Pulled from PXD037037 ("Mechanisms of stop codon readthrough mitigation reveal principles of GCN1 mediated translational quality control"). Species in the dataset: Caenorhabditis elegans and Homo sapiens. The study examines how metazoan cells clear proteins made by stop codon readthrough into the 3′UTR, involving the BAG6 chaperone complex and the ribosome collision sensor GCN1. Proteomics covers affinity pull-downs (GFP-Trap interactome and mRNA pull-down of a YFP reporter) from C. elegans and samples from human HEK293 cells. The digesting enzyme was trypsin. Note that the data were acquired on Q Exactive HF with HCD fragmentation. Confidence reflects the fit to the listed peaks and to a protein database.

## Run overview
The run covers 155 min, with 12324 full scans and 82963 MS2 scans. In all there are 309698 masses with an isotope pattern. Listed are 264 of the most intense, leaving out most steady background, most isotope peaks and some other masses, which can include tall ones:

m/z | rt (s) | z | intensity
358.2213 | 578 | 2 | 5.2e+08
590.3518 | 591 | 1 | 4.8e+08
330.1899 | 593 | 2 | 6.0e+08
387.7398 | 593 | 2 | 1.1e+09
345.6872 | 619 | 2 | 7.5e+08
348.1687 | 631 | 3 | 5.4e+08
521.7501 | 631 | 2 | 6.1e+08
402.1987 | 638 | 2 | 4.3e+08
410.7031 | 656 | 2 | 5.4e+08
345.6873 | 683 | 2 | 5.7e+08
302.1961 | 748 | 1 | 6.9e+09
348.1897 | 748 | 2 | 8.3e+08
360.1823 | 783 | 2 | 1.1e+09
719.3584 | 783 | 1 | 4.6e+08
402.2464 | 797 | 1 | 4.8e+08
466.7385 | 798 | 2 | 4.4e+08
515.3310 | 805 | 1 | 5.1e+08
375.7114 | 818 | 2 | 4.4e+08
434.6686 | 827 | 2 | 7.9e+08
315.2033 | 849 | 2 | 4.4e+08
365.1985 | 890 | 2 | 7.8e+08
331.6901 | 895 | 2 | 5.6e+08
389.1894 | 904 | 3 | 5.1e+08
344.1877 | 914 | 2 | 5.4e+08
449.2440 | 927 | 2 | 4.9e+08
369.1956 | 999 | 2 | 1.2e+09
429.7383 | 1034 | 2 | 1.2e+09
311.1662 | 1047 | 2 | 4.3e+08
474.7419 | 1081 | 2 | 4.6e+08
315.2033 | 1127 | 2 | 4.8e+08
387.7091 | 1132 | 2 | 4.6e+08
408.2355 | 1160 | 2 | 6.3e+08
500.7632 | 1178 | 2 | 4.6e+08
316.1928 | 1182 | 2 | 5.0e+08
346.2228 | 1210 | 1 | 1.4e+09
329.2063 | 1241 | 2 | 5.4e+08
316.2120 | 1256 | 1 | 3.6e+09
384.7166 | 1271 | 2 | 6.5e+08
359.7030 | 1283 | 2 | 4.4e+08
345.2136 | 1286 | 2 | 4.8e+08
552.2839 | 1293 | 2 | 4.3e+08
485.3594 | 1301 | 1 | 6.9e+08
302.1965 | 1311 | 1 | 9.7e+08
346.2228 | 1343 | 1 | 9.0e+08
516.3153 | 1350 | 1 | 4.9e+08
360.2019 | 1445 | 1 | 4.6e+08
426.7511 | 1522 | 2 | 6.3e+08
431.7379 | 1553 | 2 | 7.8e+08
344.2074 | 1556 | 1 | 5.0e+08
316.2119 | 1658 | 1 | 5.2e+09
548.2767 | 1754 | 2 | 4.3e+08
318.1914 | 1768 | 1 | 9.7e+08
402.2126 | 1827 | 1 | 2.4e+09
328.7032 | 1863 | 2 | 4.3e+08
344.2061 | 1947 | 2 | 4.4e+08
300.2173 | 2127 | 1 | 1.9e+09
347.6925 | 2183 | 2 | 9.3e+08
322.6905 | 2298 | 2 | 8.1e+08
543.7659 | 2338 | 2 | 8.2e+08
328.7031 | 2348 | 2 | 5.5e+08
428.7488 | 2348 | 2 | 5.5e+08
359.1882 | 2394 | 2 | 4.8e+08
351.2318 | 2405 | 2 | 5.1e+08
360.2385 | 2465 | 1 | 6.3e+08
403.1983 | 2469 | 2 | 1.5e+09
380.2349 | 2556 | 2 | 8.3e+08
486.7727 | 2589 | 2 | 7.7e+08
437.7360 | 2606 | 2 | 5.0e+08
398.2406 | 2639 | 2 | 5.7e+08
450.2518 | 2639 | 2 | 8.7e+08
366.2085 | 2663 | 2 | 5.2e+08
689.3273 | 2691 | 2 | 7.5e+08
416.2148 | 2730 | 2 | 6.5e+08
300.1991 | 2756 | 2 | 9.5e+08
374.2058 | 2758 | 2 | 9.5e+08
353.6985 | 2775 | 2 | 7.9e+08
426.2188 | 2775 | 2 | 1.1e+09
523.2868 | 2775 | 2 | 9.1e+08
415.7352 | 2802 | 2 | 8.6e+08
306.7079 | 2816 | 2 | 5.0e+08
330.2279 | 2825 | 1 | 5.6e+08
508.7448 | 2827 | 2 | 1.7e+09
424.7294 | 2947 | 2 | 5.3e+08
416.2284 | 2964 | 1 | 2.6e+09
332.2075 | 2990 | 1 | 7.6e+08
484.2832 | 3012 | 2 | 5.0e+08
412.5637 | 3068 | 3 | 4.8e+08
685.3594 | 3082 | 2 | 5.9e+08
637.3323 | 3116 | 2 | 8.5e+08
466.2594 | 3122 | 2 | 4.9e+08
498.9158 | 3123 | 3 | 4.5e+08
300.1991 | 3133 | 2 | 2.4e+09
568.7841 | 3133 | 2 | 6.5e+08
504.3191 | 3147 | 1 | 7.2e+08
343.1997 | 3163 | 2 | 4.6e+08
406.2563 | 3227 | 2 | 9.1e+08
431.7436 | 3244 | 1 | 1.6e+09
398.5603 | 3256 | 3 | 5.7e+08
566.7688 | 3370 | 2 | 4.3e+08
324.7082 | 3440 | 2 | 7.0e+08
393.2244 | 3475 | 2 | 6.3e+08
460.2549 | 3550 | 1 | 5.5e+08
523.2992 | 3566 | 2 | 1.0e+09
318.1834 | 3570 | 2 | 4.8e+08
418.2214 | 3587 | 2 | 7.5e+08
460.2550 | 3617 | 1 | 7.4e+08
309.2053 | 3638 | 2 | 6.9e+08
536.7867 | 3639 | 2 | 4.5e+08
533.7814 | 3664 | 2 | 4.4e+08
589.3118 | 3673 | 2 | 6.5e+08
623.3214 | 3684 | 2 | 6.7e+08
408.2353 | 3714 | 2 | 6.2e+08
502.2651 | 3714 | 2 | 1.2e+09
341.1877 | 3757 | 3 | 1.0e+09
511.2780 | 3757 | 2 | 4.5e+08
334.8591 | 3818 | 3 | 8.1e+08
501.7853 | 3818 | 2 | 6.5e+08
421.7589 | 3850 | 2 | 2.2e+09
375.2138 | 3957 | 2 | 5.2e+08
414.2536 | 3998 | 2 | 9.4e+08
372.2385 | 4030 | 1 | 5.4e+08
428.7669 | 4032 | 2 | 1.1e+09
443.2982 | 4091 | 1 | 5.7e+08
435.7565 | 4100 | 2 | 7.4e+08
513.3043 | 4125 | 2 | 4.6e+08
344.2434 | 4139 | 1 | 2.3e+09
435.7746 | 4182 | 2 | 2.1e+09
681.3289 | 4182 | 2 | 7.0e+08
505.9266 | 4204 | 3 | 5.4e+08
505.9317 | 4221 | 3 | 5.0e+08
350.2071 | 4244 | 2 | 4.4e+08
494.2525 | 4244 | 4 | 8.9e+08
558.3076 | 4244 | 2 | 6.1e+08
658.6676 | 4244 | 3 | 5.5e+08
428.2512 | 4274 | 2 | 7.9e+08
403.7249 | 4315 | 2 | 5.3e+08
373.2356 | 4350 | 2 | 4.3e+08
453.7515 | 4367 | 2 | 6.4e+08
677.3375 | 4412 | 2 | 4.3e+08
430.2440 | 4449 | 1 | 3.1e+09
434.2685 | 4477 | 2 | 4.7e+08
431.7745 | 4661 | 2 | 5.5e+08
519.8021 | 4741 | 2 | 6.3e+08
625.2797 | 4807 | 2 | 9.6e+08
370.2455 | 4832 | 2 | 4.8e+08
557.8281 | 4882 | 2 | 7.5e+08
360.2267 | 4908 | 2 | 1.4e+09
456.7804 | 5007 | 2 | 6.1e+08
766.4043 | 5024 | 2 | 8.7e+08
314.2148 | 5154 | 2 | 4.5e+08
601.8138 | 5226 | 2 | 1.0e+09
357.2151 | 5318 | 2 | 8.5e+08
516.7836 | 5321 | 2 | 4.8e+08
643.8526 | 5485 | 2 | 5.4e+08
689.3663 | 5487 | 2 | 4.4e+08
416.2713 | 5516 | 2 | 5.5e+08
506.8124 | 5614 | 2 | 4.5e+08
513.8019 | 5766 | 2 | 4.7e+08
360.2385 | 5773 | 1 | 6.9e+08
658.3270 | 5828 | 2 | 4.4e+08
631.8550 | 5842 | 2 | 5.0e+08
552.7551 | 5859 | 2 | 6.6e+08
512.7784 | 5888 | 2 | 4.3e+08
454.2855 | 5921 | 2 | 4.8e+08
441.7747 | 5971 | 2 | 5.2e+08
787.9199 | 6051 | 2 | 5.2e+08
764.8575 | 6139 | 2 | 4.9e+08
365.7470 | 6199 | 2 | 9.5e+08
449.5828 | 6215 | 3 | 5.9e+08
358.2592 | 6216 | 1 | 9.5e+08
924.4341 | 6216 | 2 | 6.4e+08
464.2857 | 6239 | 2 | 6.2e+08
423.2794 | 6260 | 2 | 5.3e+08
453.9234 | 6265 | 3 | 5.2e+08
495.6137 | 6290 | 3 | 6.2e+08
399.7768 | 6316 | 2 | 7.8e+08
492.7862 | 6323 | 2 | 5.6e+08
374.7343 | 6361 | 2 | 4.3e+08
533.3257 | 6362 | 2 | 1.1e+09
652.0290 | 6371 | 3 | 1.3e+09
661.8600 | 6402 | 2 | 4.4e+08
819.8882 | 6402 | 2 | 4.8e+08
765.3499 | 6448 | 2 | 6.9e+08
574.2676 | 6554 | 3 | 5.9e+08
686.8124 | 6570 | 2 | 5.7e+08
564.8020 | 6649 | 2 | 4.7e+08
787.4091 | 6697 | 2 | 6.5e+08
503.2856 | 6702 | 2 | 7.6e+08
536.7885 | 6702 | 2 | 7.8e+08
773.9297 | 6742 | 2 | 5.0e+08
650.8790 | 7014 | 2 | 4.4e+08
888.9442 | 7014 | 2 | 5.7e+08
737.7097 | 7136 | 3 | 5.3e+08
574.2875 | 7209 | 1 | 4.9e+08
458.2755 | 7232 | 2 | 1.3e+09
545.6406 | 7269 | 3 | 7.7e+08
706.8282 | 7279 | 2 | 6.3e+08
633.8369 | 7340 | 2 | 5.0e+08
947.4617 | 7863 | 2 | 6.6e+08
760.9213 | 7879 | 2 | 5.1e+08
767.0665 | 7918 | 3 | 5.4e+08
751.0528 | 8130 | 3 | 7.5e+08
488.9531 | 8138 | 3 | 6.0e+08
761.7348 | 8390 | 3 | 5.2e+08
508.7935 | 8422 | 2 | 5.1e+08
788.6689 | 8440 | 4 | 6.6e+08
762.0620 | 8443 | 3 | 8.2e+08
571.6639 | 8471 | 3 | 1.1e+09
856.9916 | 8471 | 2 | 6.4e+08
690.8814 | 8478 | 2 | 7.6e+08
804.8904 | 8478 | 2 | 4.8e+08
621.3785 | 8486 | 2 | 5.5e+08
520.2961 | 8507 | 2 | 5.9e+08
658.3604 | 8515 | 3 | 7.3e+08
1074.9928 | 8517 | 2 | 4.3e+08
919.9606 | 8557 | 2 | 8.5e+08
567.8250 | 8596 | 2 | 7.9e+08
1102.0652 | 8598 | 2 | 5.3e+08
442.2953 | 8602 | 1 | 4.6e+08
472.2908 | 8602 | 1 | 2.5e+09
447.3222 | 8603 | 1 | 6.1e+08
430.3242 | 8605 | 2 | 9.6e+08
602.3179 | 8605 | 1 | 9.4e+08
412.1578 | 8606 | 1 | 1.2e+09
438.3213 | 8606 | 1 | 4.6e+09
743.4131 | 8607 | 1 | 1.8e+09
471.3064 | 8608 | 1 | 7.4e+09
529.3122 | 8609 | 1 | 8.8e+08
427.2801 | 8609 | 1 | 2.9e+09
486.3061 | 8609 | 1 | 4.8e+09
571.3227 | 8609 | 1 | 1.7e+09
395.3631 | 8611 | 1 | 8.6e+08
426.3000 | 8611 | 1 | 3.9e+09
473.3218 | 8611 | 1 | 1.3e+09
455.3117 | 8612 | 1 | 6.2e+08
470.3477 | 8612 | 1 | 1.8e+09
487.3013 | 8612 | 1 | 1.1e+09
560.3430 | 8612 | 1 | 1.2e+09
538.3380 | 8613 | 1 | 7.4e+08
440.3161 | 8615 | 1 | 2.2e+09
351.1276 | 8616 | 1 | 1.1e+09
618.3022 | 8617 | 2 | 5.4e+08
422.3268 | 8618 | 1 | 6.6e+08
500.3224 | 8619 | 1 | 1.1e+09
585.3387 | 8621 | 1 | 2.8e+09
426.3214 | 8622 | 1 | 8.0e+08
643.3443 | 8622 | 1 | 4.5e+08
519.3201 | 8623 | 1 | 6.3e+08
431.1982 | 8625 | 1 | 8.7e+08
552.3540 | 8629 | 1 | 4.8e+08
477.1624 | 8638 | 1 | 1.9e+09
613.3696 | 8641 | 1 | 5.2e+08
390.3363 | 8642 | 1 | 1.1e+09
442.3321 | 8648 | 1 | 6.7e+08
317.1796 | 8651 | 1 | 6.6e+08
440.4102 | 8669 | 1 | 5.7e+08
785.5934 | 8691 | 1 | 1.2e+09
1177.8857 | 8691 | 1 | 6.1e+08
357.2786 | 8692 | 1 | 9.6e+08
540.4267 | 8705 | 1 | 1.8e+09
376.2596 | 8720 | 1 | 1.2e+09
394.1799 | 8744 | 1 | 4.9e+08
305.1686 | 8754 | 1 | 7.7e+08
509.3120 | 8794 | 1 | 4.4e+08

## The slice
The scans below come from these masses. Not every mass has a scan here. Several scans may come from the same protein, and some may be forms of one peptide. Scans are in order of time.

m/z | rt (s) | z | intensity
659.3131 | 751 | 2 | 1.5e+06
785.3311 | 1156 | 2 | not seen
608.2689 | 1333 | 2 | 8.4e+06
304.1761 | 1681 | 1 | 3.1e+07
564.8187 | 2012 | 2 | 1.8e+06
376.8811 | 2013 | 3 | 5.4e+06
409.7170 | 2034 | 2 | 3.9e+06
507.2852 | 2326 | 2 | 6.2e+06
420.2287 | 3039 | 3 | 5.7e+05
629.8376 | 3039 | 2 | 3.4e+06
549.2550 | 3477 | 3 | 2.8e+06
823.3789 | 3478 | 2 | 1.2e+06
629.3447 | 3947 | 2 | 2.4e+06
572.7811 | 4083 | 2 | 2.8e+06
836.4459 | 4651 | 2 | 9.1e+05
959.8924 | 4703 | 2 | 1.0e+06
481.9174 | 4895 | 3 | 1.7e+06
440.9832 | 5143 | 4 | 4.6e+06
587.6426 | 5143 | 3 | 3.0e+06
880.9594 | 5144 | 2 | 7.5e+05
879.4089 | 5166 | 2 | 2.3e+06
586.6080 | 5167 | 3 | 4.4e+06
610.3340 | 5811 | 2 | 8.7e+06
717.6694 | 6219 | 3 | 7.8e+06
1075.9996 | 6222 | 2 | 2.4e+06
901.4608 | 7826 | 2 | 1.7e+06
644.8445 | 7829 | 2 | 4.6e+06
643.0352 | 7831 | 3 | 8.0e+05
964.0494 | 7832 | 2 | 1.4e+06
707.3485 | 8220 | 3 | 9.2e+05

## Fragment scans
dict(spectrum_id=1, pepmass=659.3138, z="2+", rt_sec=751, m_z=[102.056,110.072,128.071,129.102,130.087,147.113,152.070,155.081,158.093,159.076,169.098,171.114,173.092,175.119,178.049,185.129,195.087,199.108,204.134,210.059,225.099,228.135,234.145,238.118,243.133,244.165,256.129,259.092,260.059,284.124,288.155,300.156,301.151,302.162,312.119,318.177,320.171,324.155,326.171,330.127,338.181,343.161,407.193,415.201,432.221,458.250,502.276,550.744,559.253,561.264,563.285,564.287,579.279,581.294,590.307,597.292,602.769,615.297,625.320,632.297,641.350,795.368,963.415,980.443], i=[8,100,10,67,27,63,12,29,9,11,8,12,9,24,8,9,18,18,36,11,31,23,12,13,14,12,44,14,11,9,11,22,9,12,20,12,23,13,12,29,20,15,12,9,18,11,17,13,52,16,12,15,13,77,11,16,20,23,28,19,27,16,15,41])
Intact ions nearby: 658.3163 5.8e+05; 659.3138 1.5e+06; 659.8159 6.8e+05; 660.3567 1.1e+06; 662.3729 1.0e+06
Likeliest peptide: ISHGQYAENNGK, 0.99
Peak assignments: y1 (147.113), y2 (204.134), y3 (318.177), y4 (432.221), y5 (561.264), y6 (632.297), y7 (795.368), y9 (980.443), y10 2+ (559.253), y11 2+ (602.769), b3 (338.181), y1-H2O (129.102), y1-NH3 (130.087), y3-NH3 (301.151), y9-NH3 (963.415), y10-NH3 2+ (550.744), b3-H2O (320.171), E immonium (102.056), H immonium (110.072)

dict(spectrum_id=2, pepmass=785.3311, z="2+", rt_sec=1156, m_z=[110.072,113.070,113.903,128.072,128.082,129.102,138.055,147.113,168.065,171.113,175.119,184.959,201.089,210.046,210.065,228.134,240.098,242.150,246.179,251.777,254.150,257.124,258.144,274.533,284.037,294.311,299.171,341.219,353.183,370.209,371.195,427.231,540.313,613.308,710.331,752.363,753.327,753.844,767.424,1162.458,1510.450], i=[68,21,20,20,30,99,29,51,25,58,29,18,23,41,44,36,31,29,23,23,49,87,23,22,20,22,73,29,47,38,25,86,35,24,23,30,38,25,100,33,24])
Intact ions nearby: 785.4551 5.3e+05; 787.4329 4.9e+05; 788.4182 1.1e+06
Likeliest peptide: no peptide assigned

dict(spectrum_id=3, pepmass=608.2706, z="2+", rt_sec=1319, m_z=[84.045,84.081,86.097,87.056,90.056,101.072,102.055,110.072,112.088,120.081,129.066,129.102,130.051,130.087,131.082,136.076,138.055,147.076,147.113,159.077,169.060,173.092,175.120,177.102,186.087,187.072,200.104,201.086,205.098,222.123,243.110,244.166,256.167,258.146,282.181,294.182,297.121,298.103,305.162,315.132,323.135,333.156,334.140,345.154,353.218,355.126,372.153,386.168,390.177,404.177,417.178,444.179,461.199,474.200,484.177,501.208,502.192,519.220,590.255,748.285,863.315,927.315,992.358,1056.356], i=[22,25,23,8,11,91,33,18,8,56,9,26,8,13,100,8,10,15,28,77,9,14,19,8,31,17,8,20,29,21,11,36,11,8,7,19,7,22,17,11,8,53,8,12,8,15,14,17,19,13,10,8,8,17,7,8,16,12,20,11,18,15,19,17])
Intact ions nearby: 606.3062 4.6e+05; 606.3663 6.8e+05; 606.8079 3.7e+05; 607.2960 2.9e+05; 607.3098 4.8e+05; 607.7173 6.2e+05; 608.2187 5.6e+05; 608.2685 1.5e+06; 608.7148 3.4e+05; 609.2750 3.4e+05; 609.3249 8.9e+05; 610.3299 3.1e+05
Likeliest peptide: unknown

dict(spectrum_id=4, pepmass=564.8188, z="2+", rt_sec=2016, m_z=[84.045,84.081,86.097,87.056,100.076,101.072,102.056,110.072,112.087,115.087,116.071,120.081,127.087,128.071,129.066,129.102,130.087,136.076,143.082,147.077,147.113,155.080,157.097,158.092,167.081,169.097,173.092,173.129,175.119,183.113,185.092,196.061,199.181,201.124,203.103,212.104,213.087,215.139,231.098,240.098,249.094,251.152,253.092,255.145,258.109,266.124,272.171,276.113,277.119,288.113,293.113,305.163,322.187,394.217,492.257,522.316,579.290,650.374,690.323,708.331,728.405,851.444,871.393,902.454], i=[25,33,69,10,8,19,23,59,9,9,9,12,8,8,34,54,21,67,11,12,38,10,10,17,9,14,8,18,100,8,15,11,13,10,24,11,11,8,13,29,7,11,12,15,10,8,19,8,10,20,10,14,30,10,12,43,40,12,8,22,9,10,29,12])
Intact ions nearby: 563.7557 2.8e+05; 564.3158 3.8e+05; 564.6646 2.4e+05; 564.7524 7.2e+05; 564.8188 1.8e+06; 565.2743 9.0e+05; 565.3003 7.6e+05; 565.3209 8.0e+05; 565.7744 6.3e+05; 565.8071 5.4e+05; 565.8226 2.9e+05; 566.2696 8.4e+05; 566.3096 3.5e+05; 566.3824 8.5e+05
Likeliest peptide: LLDHQPLHR, 0.98
Peak assignments: y1 (175.119), y4 (522.316), y5 (650.374), y6 2+ (394.217), y7 (902.454), y1-NH3 (158.092), a2 (199.181), Q-NH3 immonium (84.045), L/I immonium (86.097), Q immonium (101.072), H immonium (110.072), R-NH3 immonium (112.087)

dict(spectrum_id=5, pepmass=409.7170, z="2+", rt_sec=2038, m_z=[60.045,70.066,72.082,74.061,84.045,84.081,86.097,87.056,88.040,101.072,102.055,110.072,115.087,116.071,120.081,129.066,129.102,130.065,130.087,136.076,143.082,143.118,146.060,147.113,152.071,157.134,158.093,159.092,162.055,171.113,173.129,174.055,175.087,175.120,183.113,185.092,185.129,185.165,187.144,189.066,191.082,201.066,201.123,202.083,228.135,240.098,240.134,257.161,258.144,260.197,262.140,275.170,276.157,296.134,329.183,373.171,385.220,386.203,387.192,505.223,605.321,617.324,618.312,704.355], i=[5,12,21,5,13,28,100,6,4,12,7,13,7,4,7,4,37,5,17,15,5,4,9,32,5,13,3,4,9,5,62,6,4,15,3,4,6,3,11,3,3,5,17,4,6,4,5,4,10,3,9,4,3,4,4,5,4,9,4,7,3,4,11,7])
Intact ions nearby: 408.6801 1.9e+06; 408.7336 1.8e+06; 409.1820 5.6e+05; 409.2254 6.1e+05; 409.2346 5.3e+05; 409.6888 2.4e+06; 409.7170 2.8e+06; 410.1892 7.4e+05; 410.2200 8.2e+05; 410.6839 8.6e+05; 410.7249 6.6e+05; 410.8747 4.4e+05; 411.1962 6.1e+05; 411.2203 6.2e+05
Likeliest peptide: SLLNEDK, 0.60
Peak assignments: y1 (147.113), y2 (262.140), y4 (505.223), y5 (618.312), b2 (201.123), y1-H2O (129.102), y1-NH3 (130.087), y3-H2O (373.171), b2-H2O (183.113), a1 (60.045), a2 (173.129), int. LN (228.135), E-H2O immonium (84.045), K-NH3 immonium (84.081), L/I immonium (86.097), N immonium (87.056), D immonium (88.040), E immonium (102.055)

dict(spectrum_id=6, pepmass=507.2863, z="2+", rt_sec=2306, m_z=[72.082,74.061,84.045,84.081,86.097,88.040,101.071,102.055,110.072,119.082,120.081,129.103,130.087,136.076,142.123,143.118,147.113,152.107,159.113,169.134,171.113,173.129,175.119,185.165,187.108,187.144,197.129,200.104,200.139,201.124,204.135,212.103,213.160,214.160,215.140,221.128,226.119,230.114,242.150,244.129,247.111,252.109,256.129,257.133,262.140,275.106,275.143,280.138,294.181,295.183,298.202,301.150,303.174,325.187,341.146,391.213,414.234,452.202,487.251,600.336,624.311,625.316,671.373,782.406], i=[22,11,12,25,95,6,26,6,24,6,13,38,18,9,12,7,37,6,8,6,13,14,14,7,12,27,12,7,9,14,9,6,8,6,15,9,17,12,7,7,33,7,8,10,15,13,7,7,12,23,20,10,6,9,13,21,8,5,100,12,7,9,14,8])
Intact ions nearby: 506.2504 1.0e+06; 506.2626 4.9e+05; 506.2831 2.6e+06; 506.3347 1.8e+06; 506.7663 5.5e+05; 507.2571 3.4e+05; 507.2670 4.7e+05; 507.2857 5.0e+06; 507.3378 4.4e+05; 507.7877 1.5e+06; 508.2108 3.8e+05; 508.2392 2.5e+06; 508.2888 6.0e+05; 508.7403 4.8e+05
Likeliest peptide: LTQAIPQDK, 0.99
Peak assignments: y1 (147.113), y2 (262.140), y4 (487.251), y4 2+ (244.129), y5 (600.336), y6 (671.373), b2 (215.140), b4 (414.234), y1-H2O (129.103), y1-NH3 (130.087), y7-NH3 (782.406), y7-H2O 2+ (391.213), b2-H2O (197.129), b3-H2O (325.187), a2 (187.144), int. QA (200.104), int. TQ-H2O (212.103), int. PQ (226.119), int. TQ (230.114), int. TQA (301.150), int. PQD (341.146), T immonium (74.061), Q-NH3 immonium (84.045), K-NH3 immonium (84.081), L/I immonium (86.097), D immonium (88.040), Q immonium (101.071)

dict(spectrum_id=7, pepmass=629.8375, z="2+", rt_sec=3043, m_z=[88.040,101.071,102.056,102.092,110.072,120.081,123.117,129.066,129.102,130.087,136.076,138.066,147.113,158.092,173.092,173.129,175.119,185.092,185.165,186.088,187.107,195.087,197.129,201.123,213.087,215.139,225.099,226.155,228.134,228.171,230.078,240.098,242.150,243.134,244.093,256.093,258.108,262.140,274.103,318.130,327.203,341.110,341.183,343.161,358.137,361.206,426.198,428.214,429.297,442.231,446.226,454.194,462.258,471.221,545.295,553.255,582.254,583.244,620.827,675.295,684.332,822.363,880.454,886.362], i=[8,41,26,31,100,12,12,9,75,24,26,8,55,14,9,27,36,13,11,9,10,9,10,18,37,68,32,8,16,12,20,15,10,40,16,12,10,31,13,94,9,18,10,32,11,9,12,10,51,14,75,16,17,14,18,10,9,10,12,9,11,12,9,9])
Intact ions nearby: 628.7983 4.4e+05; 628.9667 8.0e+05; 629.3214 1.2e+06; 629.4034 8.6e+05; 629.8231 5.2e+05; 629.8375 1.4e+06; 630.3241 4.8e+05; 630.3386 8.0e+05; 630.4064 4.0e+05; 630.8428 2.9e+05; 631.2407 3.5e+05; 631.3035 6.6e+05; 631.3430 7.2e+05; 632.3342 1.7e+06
Likeliest peptide: HSSTASLITVDK, 0.99
Peak assignments: y1 (147.113), y2 (262.140), y3 (361.206), y4 (462.258), b2 (225.099), b7 (684.332), y1-H2O (129.102), y1-NH3 (130.087), b9-H2O (880.454), p-H2O 2+ (620.827), D immonium (88.040), H immonium (110.072)

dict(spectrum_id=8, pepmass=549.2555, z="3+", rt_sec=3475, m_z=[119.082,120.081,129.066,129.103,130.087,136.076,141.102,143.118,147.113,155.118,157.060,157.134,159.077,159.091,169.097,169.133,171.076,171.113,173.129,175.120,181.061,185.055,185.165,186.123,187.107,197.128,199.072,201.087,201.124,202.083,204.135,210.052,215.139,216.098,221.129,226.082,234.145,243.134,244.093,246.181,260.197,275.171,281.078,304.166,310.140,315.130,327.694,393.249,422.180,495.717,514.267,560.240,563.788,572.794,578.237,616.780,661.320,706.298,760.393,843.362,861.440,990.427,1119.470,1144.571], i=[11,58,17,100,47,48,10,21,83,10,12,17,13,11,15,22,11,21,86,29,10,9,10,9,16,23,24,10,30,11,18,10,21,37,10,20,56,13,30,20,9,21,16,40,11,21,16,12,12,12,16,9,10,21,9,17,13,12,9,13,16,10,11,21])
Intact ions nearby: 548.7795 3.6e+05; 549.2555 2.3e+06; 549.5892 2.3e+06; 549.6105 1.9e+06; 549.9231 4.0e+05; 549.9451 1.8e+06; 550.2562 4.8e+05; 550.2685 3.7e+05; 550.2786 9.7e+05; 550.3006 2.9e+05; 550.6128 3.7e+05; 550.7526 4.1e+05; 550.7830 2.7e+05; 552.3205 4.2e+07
Likeliest peptide: NEAVLEFHQNDDSK, 0.99
Peak assignments: y1 (147.113), y2 (234.145), y5 (578.237), y6 (706.298), y7 (843.362), y7 2+ (422.180), y8 (990.427), y8 2+ (495.717), y9 (1119.470), y9 2+ (560.240), y10 2+ (616.780), b2 (244.093), b3 (315.130), y1-H2O (129.103), y1-NH3 (130.087), b2-H2O (226.082), a2 (216.098), F immonium (120.081)

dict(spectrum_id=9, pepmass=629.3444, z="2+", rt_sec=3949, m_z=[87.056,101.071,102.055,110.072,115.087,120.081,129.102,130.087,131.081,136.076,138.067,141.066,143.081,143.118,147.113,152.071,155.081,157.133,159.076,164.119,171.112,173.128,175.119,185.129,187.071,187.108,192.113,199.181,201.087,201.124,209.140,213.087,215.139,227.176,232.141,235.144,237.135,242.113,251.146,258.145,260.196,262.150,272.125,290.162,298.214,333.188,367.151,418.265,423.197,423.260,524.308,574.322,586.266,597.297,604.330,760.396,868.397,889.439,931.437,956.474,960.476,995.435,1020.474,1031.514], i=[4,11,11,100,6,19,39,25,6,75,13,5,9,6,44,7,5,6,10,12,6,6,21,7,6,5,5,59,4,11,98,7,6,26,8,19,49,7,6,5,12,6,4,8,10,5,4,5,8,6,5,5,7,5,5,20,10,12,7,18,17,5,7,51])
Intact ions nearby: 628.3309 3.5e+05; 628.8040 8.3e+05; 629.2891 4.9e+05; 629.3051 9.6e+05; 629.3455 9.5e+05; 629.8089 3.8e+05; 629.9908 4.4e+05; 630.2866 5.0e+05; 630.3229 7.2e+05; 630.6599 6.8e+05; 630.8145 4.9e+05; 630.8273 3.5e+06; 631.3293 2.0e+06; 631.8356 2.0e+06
Likeliest peptide: IIAAEGEQLASR, 0.99
Peak assignments: y1 (175.119), y2 (262.150), y3 (333.188), y7 (760.396), y8 (889.439), y9 (960.476), y10 (1031.514), b2 (227.176), b3 (298.214), a2 (199.181), int. AAE (272.125), Q immonium (101.071), E immonium (102.055)
Likely interfering peptide: HVADYM(+15.99)TYLK (2+, m/z 628.80): y1 (147.113), b2 (237.135), y2 (260.196), b4 (423.197), y3 (423.260), y4 (524.308), b5 (586.266), y8 (1020.474)

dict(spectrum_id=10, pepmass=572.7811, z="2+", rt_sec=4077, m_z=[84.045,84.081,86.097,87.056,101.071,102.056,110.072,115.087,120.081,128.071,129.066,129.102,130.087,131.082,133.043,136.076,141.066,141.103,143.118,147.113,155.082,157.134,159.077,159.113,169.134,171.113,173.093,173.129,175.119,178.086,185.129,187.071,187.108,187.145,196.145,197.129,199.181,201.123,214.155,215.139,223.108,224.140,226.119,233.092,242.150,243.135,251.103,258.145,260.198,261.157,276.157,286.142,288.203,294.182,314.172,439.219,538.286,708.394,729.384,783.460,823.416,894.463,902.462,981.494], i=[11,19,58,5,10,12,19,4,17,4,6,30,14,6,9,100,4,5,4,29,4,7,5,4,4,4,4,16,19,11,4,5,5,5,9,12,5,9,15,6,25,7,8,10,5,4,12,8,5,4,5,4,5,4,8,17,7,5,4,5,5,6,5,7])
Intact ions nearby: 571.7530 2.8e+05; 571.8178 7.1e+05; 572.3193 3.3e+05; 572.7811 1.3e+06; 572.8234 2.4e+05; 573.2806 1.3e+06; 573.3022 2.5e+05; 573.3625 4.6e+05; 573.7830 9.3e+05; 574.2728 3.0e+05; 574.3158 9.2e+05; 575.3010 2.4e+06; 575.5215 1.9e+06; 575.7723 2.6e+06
Likeliest peptide: YSADGLVYEK, 0.99
Peak assignments: y1 (147.113), y2 (276.157), y3 (439.219), y4 (538.286), y6 (708.394), y7 (823.416), y8 (894.463), y9 (981.494), b2 (251.103), y1-H2O (129.102), y1-NH3 (130.087), y2-H2O (258.145), b2-H2O (233.092), a2 (223.108), int. SA-CO (131.082), int. SA-H2O (141.066), int. GL-CO (143.118), int. SA (159.077), int. GL (171.113), int. AD (187.071), int. DGL (286.142), E-H2O immonium (84.045), K-NH3 immonium (84.081), L/I immonium (86.097), E immonium (102.056), Y immonium (136.076)

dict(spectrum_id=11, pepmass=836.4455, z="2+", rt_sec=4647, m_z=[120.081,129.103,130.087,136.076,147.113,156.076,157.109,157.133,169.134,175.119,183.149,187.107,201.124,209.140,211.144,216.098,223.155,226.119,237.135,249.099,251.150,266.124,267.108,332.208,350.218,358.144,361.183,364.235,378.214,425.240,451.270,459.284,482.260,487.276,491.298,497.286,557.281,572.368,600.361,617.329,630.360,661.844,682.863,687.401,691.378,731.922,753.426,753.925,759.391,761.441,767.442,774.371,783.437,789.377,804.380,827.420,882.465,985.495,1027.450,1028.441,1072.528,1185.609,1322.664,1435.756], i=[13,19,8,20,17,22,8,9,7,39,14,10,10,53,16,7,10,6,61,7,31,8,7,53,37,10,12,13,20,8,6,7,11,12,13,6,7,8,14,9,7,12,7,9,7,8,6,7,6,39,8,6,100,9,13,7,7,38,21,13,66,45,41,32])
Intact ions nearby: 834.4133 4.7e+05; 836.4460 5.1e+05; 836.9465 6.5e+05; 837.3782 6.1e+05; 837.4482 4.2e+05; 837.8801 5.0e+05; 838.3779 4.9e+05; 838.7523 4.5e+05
Likeliest peptide: HVIHLSPEEAAAIER, 0.99
Peak assignments: y1 (175.119), y6 (630.360), y7 (759.391), y9 (985.495), y10 (1072.528), y11 (1185.609), y12 (1322.664), y12 2+ (661.844), y13 (1435.756), b2 (237.135), b3 (350.218), b4 (487.276), b5 (600.361), b6 (687.401), b10 2+ (557.281), y1-H2O (157.109), b3-H2O (332.208), a2 (209.140), a4 (459.284), a5 (572.368), int. LS (201.124), int. IH-CO (223.155), int. IH (251.150), int. IHL (364.235), int. IHLS (451.270)

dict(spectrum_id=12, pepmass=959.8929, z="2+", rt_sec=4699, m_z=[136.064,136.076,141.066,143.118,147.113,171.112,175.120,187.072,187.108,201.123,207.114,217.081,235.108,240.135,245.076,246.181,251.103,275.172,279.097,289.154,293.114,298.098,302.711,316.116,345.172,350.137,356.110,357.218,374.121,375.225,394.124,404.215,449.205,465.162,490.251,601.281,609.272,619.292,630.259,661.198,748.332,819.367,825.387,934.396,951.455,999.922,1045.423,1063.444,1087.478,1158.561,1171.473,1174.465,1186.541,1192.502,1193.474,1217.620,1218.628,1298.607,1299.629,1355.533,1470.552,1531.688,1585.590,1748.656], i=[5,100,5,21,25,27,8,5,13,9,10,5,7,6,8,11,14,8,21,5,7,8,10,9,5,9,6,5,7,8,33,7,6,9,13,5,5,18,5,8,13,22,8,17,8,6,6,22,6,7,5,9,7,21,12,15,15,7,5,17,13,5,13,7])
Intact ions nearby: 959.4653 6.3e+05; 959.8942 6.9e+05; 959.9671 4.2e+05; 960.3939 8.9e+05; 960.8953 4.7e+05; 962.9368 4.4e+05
Likeliest peptide: VAYDDYEEDAEEDEVK, 0.99
Peak assignments: y1 (147.113), y2 (246.181), y3 (375.225), y4 (490.251), y5 (619.292), y6 (748.332), y7 (819.367), y8 (934.396), y9 (1063.444), y10 (1192.502), y11 (1355.533), y12 (1470.552), y13 (1585.590), y14 (1748.656), b2 (171.112), b4 (449.205), y3-H2O (357.218), y5-H2O (601.281), y9-H2O (1045.423), y10-H2O (1174.465), a2 (143.118), int. DA (187.072), int. AY-CO (207.114), int. ED-CO (217.081), int. AY (235.108), int. ED (245.076), int. YD-CO (251.103), int. YD (279.097), int. YE (293.114), int. EDA (316.116), int. AYD (350.137), int. EED-H2O (356.110), int. EED (374.121), int. YDD (394.124), int. AYDD (465.162), Y immonium (136.076)

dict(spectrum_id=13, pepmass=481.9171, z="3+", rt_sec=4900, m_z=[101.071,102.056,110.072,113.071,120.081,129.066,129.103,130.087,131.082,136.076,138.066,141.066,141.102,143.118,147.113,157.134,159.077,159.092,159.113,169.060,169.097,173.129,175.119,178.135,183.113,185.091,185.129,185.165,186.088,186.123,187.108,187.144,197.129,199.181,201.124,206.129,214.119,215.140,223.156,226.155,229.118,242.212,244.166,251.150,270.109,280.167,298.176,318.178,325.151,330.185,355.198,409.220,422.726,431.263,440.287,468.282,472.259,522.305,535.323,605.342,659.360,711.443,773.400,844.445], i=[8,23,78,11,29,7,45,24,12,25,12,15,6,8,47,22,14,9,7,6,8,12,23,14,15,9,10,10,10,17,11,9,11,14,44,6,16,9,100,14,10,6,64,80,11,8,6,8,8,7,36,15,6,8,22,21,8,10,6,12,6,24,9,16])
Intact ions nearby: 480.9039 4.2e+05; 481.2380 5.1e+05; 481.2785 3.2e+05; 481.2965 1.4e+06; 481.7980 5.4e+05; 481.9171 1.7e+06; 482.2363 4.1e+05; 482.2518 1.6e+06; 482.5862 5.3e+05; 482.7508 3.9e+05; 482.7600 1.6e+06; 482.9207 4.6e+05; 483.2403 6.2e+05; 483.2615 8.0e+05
Likeliest peptide: GTEVNVANHIFSR, 0.99
Peak assignments: y1 (175.119), y3 (409.220), y4 (522.305), y5 (659.360), y5 2+ (330.185), y6 (773.400), y7 (844.445), y7 2+ (422.726), y8 2+ (472.259), b2 (159.077), b2-H2O (141.066), b3-H2O (270.109), a2 (131.082), E immonium (102.056), H immonium (110.072), F immonium (120.081)

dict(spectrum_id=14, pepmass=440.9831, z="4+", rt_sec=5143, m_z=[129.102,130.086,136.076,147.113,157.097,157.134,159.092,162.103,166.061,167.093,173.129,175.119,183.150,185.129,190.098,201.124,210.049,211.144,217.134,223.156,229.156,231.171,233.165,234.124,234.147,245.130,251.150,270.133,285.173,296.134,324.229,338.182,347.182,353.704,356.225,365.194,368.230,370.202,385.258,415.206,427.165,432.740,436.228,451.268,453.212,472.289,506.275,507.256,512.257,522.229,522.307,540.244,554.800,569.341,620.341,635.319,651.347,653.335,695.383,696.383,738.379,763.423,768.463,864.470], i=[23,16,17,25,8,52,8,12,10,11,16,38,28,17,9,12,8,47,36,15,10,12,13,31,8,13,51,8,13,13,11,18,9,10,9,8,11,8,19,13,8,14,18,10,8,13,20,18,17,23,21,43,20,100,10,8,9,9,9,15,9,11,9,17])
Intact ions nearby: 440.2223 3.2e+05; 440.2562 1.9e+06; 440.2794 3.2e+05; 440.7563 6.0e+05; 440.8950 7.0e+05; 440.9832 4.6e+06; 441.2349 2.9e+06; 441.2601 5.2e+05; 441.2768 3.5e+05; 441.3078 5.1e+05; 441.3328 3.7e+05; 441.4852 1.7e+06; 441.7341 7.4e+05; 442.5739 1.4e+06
Likeliest peptide: LHSDSLPFTGHPSPLR, 0.99
Peak assignments: y1 (175.119), y3 (385.258), y4 (472.289), y5 (569.341), y5 2+ (285.173), y6 2+ (353.704), y7 (763.423), y8 (864.470), y8 2+ (432.740), y9 2+ (506.275), y10 2+ (554.800), y10 3+ (370.202), b2 (251.150), b3 (338.182), b4 (453.212), b5 (540.244), b6 (653.335), y3-NH3 (368.230), b5-H2O (522.229), b6-H2O (635.319), a2 (223.156), int. SL-CO (173.129), int. LP-CO (183.150), int. SL (201.124), int. LP (211.144), int. PF-CO (217.134), int. PF (245.130), int. TGH (296.134)

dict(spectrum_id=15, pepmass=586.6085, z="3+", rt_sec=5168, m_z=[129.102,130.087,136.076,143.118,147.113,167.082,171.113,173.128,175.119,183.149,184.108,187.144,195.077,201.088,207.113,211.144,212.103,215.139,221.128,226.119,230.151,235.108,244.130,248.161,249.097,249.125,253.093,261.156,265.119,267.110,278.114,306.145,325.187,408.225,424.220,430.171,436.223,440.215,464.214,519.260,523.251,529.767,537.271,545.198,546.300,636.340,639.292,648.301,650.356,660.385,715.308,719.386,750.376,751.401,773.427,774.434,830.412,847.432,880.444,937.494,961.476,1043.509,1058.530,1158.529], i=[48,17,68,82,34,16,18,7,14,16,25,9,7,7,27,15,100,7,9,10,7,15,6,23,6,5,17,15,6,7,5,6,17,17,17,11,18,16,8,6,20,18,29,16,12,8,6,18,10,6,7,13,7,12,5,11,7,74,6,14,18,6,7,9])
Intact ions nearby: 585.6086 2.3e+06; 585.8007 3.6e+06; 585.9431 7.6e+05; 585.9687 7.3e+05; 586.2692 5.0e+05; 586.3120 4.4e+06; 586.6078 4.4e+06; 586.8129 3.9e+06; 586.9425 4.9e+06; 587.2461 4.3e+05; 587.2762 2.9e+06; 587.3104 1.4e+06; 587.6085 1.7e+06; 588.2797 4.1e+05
Likeliest peptide: AVYEHDYETLTGMTK, 0.99
Peak assignments: y1 (147.113), y2 (248.161), y4 (436.223), y5 (537.271), y6 (650.356), y7 (751.401), y8 (880.444), y9 (1043.509), y10 (1158.529), y11 2+ (648.301), b2 (171.113), b6 (715.308), y1-H2O (129.102), y1-NH3 (130.087), y2-H2O (230.151), y5-H2O (519.260), y11-H2O 2+ (639.292), a2 (143.118), int. YEH (430.171), int. YEHD (545.198), Y immonium (136.076)
Likely interfering peptide: IPNPNIDFNK (2+, m/z 586.31): b2 (211.144), y2 (261.156), b3 (325.187), y3 (408.225), y4 (523.251), y5 (636.340), y6 (750.376), y7 (847.432), y8 (961.476), y9 (1058.530)

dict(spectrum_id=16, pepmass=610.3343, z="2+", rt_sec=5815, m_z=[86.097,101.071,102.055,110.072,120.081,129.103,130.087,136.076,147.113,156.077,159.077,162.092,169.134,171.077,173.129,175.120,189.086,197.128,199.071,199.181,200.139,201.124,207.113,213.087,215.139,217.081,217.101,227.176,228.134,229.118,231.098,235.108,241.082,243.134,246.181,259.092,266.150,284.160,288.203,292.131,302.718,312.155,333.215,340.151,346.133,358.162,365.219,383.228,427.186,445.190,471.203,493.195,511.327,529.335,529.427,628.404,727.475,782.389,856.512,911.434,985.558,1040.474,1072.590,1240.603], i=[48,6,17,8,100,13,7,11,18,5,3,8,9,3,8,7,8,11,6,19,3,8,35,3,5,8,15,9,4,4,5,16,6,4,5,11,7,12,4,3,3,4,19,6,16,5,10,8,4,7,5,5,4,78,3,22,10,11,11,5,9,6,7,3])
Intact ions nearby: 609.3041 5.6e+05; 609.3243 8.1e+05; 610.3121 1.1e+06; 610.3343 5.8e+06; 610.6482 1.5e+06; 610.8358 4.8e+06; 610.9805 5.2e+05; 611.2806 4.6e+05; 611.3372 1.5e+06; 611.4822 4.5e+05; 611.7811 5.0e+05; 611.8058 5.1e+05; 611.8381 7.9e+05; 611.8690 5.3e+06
Likeliest peptide: FSEEVVPVSVK, 0.99
Peak assignments: y1 (147.113), y2 (246.181), y3 (333.215), y5 (529.335), y6 (628.404), y7 (727.475), y8 (856.512), y9 (985.558), y10 (1072.590), b2 (235.108), b4 (493.195), y1-H2O (129.103), y1-NH3 (130.087), y5-H2O (511.327), a2 (207.113), int. VP-CO (169.134), int. SE-CO (189.086), int. VP (197.128), int. SE-H2O (199.071), int. EV-CO (201.124), int. SE (217.081), int. EV (229.118), int. EE-CO (231.098), int. EE-H2O (241.082), int. EE (259.092), int. PVS-H2O (266.150), int. PVS (284.160), int. EEV-H2O (340.151), int. EEV (358.162), int. VPVS (383.228), int. SEEV (445.190), E immonium (102.055), F immonium (120.081)

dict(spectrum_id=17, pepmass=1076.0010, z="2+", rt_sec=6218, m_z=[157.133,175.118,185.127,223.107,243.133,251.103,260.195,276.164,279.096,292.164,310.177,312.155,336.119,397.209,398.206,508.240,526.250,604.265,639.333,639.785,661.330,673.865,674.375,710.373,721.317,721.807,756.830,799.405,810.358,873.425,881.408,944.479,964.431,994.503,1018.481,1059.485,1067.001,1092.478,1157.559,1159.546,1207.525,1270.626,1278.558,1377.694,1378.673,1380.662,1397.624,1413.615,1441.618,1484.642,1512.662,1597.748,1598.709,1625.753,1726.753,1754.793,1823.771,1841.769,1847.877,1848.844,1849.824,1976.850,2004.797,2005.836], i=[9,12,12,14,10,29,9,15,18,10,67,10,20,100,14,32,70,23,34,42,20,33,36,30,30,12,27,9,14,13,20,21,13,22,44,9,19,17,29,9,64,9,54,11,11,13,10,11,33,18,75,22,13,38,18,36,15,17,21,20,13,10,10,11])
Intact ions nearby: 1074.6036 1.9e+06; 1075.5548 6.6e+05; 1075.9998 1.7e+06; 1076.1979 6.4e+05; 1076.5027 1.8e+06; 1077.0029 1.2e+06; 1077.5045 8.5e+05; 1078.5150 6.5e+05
Likeliest peptide: DYGITREEQDAYAIESYK, 0.99
Peak assignments: y2 (310.177), y3 (397.209), y4 (526.250), y5 (639.333), y6 (710.373), y7 (873.425), y8 (944.479), y9 (1059.485), y17 2+ (1018.481), b2 (279.096), b3 (336.119), b8 (964.431), b9 (1092.478), b10 (1207.525), b10 2+ (604.265), b11 (1278.558), b11 2+ (639.785), b12 (1441.618), b12 2+ (721.317), b13 (1512.662), b13 2+ (756.830), b14 (1625.753), b15 (1754.793), y2-H2O (292.164), y4-H2O (508.240), a2 (251.103), a14 (1597.748), p-H2O 2+ (1067.001), int. AI-CO (157.133), int. AI (185.127), int. IE (243.133)

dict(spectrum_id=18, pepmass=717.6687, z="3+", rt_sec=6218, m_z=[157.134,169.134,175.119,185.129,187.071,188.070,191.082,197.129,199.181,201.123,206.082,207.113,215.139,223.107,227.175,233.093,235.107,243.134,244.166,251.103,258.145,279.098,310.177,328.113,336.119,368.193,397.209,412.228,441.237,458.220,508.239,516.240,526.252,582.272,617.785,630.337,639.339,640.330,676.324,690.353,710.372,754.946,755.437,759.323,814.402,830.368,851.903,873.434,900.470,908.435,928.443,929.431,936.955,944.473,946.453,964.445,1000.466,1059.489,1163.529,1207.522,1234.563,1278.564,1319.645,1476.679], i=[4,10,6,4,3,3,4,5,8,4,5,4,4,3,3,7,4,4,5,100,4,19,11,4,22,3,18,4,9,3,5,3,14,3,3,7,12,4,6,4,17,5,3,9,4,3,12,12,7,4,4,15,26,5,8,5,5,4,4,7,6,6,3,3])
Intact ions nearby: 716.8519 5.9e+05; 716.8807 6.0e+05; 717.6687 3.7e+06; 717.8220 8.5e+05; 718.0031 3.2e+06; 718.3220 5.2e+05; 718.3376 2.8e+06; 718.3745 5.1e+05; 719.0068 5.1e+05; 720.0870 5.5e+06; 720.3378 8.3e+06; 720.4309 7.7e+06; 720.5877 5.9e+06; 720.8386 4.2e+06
The same neutral mass as scan 17, at another charge and at about the same time. Shared peaks include that scan's y2, y3, y4, y5, y6, y7, y8 and y9.
Likeliest peptide: DYGITREEQDAYAIESYK, 0.99
Peak assignments: y2 (310.177), y3 (397.209), y4 (526.252), y5 (639.339), y6 (710.372), y7 (873.434), y8 (944.473), y9 (1059.489), y14 2+ (851.903), y15 2+ (908.435), y16 2+ (936.955), b2 (279.098), b3 (336.119), b8 (964.445), b10 (1207.522), b11 (1278.564), y4-H2O (508.239), y16-NH3 2+ (928.443), a2 (251.103), int. AI-CO (157.134), int. AI (185.129), int. DA (187.071), int. IT-H2O (197.129), int. AY-CO (207.113), int. IT (215.139), int. AY (235.107), int. IE (243.134), int. TREE (516.240)

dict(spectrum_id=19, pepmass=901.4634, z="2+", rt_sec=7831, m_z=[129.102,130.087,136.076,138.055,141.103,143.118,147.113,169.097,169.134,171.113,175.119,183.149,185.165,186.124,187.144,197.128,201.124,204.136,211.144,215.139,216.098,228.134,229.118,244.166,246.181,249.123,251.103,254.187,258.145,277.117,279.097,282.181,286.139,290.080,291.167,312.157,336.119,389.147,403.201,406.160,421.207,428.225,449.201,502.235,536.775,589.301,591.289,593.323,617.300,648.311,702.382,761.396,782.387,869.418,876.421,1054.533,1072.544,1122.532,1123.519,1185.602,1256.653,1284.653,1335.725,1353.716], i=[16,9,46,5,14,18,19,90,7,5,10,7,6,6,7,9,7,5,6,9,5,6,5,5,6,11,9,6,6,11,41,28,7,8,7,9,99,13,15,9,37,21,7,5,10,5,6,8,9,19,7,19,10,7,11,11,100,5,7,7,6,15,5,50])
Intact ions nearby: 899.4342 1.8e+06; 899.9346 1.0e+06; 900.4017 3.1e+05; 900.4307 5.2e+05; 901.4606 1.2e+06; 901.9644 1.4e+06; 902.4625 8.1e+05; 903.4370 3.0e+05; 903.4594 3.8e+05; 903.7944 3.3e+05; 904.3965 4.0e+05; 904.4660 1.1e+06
Likeliest peptide: unknown

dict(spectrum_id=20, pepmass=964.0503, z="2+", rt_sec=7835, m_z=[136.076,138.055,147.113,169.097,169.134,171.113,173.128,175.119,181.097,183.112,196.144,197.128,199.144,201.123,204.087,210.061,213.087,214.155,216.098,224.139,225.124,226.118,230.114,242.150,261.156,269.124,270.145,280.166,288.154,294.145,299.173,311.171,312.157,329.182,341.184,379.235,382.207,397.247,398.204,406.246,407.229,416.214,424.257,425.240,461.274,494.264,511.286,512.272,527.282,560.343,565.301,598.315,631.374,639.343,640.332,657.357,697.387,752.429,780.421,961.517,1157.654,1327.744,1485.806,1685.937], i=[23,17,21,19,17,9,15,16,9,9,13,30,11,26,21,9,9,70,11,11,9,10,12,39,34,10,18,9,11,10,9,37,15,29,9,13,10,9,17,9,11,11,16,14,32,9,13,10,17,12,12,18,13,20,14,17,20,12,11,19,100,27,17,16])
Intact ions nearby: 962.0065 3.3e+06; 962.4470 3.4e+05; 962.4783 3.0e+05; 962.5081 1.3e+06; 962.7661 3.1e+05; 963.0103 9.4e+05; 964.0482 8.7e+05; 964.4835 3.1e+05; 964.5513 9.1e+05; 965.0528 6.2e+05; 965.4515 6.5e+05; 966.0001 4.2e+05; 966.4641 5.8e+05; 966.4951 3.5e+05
Likeliest peptide: QISLSAGLPVTTQAVTVNK, 0.99
Peak assignments: y1 (147.113), y2 (261.156), y4 (461.274), y5 (560.343), y6 (631.374), y9 (961.517), y11 (1157.654), y13 (1327.744), y15 (1485.806), y17 (1685.937), b2 (242.150), b3 (329.182), b7 (657.357), b2-H2O (224.139), b2-NH3 (225.124), b3-H2O (311.171), b3-NH3 (312.157), b4-H2O (424.257), b4-NH3 (425.240), b5-H2O (511.286), b5-NH3 (512.272), b7-H2O (639.343), b7-NH3 (640.332), b8-H2O (752.429), a2 (214.155), int. PV-CO (169.134), int. GL (171.113), int. IS-CO (173.128), int. IS-H2O (183.112), int. PV (197.128), int. IS (201.123), int. SAG (216.098), int. TQ (230.114), int. SLS-H2O (270.145), int. SLS (288.154), int. QAV (299.173), int. PVTTQ (527.282), int. PVTTQA (598.315)

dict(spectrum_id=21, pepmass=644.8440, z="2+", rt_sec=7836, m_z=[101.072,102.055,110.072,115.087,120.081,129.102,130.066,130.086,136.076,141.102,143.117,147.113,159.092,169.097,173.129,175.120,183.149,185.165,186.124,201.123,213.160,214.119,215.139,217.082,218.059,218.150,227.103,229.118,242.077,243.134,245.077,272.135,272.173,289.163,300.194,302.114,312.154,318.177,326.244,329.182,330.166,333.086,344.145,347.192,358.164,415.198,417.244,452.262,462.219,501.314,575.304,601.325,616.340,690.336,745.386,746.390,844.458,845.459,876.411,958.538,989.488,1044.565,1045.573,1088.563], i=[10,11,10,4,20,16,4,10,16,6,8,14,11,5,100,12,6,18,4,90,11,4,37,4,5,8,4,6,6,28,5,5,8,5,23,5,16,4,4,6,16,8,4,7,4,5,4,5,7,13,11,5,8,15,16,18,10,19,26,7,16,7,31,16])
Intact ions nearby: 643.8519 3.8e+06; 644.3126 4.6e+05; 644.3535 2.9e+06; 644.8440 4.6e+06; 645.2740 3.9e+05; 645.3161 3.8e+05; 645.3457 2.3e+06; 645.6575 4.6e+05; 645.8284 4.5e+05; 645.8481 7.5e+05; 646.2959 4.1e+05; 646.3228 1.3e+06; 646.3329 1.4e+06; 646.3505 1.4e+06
Likeliest peptide: TVVLWDLDEAK, 0.99
Peak assignments: y1 (147.113), y2 (218.150), y3 (347.192), y4 (462.219), y5 (575.304), y6 (690.336), y7 (876.411), y8 (989.488), y9 (1088.563), b2 (201.123), b3 (300.194), y1-H2O (129.102), y1-NH3 (130.086), y3-H2O (329.182), y3-NH3 (330.166), a2 (173.129), int. VL-CO (185.165), int. VL (213.160), int. DE-CO (217.082), int. DL (229.118), int. DE (245.077), int. WD (302.114), int. DLD (344.145), int. LDE (358.164), int. LWD (415.198), E immonium (102.055), W immonium (159.092)

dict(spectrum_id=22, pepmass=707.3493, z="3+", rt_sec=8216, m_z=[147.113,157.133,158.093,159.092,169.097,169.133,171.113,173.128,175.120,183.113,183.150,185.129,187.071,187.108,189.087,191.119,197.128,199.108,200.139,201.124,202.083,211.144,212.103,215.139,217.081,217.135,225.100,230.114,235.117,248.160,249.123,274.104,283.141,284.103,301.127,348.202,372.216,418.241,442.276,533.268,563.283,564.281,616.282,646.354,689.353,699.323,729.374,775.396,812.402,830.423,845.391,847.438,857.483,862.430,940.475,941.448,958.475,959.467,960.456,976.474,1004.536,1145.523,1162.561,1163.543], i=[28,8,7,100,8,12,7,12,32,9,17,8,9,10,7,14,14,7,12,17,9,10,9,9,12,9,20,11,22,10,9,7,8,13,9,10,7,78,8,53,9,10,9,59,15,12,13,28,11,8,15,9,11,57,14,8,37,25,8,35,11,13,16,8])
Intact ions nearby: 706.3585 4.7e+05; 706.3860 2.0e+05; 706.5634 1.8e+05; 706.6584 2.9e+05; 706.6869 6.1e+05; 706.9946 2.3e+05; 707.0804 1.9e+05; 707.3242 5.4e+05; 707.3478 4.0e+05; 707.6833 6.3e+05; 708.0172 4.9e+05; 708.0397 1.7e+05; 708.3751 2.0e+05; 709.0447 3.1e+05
Likeliest peptide: IPHSFFTQWNSELDGSVR, 0.99
Peak assignments: y1 (175.120), y4 (418.241), y5 (533.268), y6 (646.354), y7 (775.396), y8 (862.430), y9 (976.474), y10 (1162.561), b2 (211.144), b3 (348.202), b6 (729.374), b7 (830.423), b8 (958.475), y1-NH3 (158.093), y8-NH3 (845.391), y10-NH3 (1145.523), b7-H2O (812.402), b8-H2O (940.475), b8-NH3 (941.448), a2 (183.150), int. SV-H2O (169.097), int. SV (187.108), int. SE-CO (189.087), int. NS (202.083), int. TQ-H2O (212.103), int. SE (217.081), int. HS (225.100), int. TQ (230.114), int. PH (235.117), int. FT (249.123), int. WN (301.127), W immonium (159.092)

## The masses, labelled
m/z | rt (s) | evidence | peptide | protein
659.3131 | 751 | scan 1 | ISHGQYAENNGK | cht-3
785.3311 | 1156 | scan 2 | no label | -
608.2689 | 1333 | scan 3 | no label | -
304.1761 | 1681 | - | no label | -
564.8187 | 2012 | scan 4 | LLDHQPLHR | zen-4
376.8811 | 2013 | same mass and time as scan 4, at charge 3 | LLDHQPLHR | zen-4
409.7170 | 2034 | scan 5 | SLLNEDK (uncertain) | F12F6.7, if the peptide is right
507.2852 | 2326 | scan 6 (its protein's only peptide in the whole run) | LTQAIPQDK | cdgs-1 (rests on one peptide)
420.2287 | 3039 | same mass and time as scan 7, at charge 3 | HSSTASLITVDK | F12F6.7
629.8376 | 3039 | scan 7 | HSSTASLITVDK | F12F6.7
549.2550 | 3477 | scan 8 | NEAVLEFHQNDDSK | hmg-4
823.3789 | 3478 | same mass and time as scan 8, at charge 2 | NEAVLEFHQNDDSK | hmg-4
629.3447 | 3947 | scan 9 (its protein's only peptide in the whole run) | IIAAEGEQLASR | sto-4 (rests on one peptide)
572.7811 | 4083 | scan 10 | YSADGLVYEK | PLD phosphodiesterase domain-containing protein (Q19056)
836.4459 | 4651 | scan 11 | HVIHLSPEEAAAIER | rad-23
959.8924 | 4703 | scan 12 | VAYDDYEEDAEEDEVK | F12F6.7
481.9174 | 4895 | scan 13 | GTEVNVANHIFSR | srp-6
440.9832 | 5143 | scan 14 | LHSDSLPFTGHPSPLR | cht-3
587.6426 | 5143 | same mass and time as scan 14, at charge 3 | LHSDSLPFTGHPSPLR | cht-3
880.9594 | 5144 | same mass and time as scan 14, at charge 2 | LHSDSLPFTGHPSPLR | cht-3
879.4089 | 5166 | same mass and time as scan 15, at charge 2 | AVYEHDYETLTGMTK | cht-3
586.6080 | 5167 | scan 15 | AVYEHDYETLTGMTK | cht-3
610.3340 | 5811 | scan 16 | FSEEVVPVSVK | Acetyl-CoA C-acetyltransferase (Q22101)
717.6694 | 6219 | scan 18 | DYGITREEQDAYAIESYK | Acetyl-CoA C-acetyltransferase (Q22101)
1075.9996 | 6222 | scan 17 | DYGITREEQDAYAIESYK | Acetyl-CoA C-acetyltransferase (Q22101)
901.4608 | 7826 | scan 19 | no label | -
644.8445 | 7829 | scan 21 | TVVLWDLDEAK | pwp-1
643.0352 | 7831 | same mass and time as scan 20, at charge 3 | QISLSAGLPVTTQAVTVNK | Acetyl-CoA C-acetyltransferase (Q22101)
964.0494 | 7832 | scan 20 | QISLSAGLPVTTQAVTVNK | Acetyl-CoA C-acetyltransferase (Q22101)
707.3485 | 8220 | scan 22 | IPHSFFTQWNSELDGSVR | zen-4

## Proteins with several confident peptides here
- Scans 1, 14 and 15: 3 peptides of Chitinase-like protein C25A8.4 (cht-3, Q18143). These scans cover residues 264-275, 551-566 and 993-1007 of its 1067 residues.
- Scans 4 and 22: 2 peptides of Kinesin-like protein (zen-4, Q8MQ03). These scans cover residues 442-459 and 688-696 of its 787 residues.
- Scans 7 and 12: 2 peptides of Probable DNA polymerase delta small subunit (F12F6.7, Q19366). These scans cover residues 101-116 and 262-273 of its 451 residues. Scan 5 may belong here too.
- Scans 16, 17, 18 and 20: 3 peptides of Acetyl-CoA C-acetyltransferase (CELE_T02G5.7, Q22101). These scans cover residues 70-88, 167-184 and 195-205 of its 390 residues.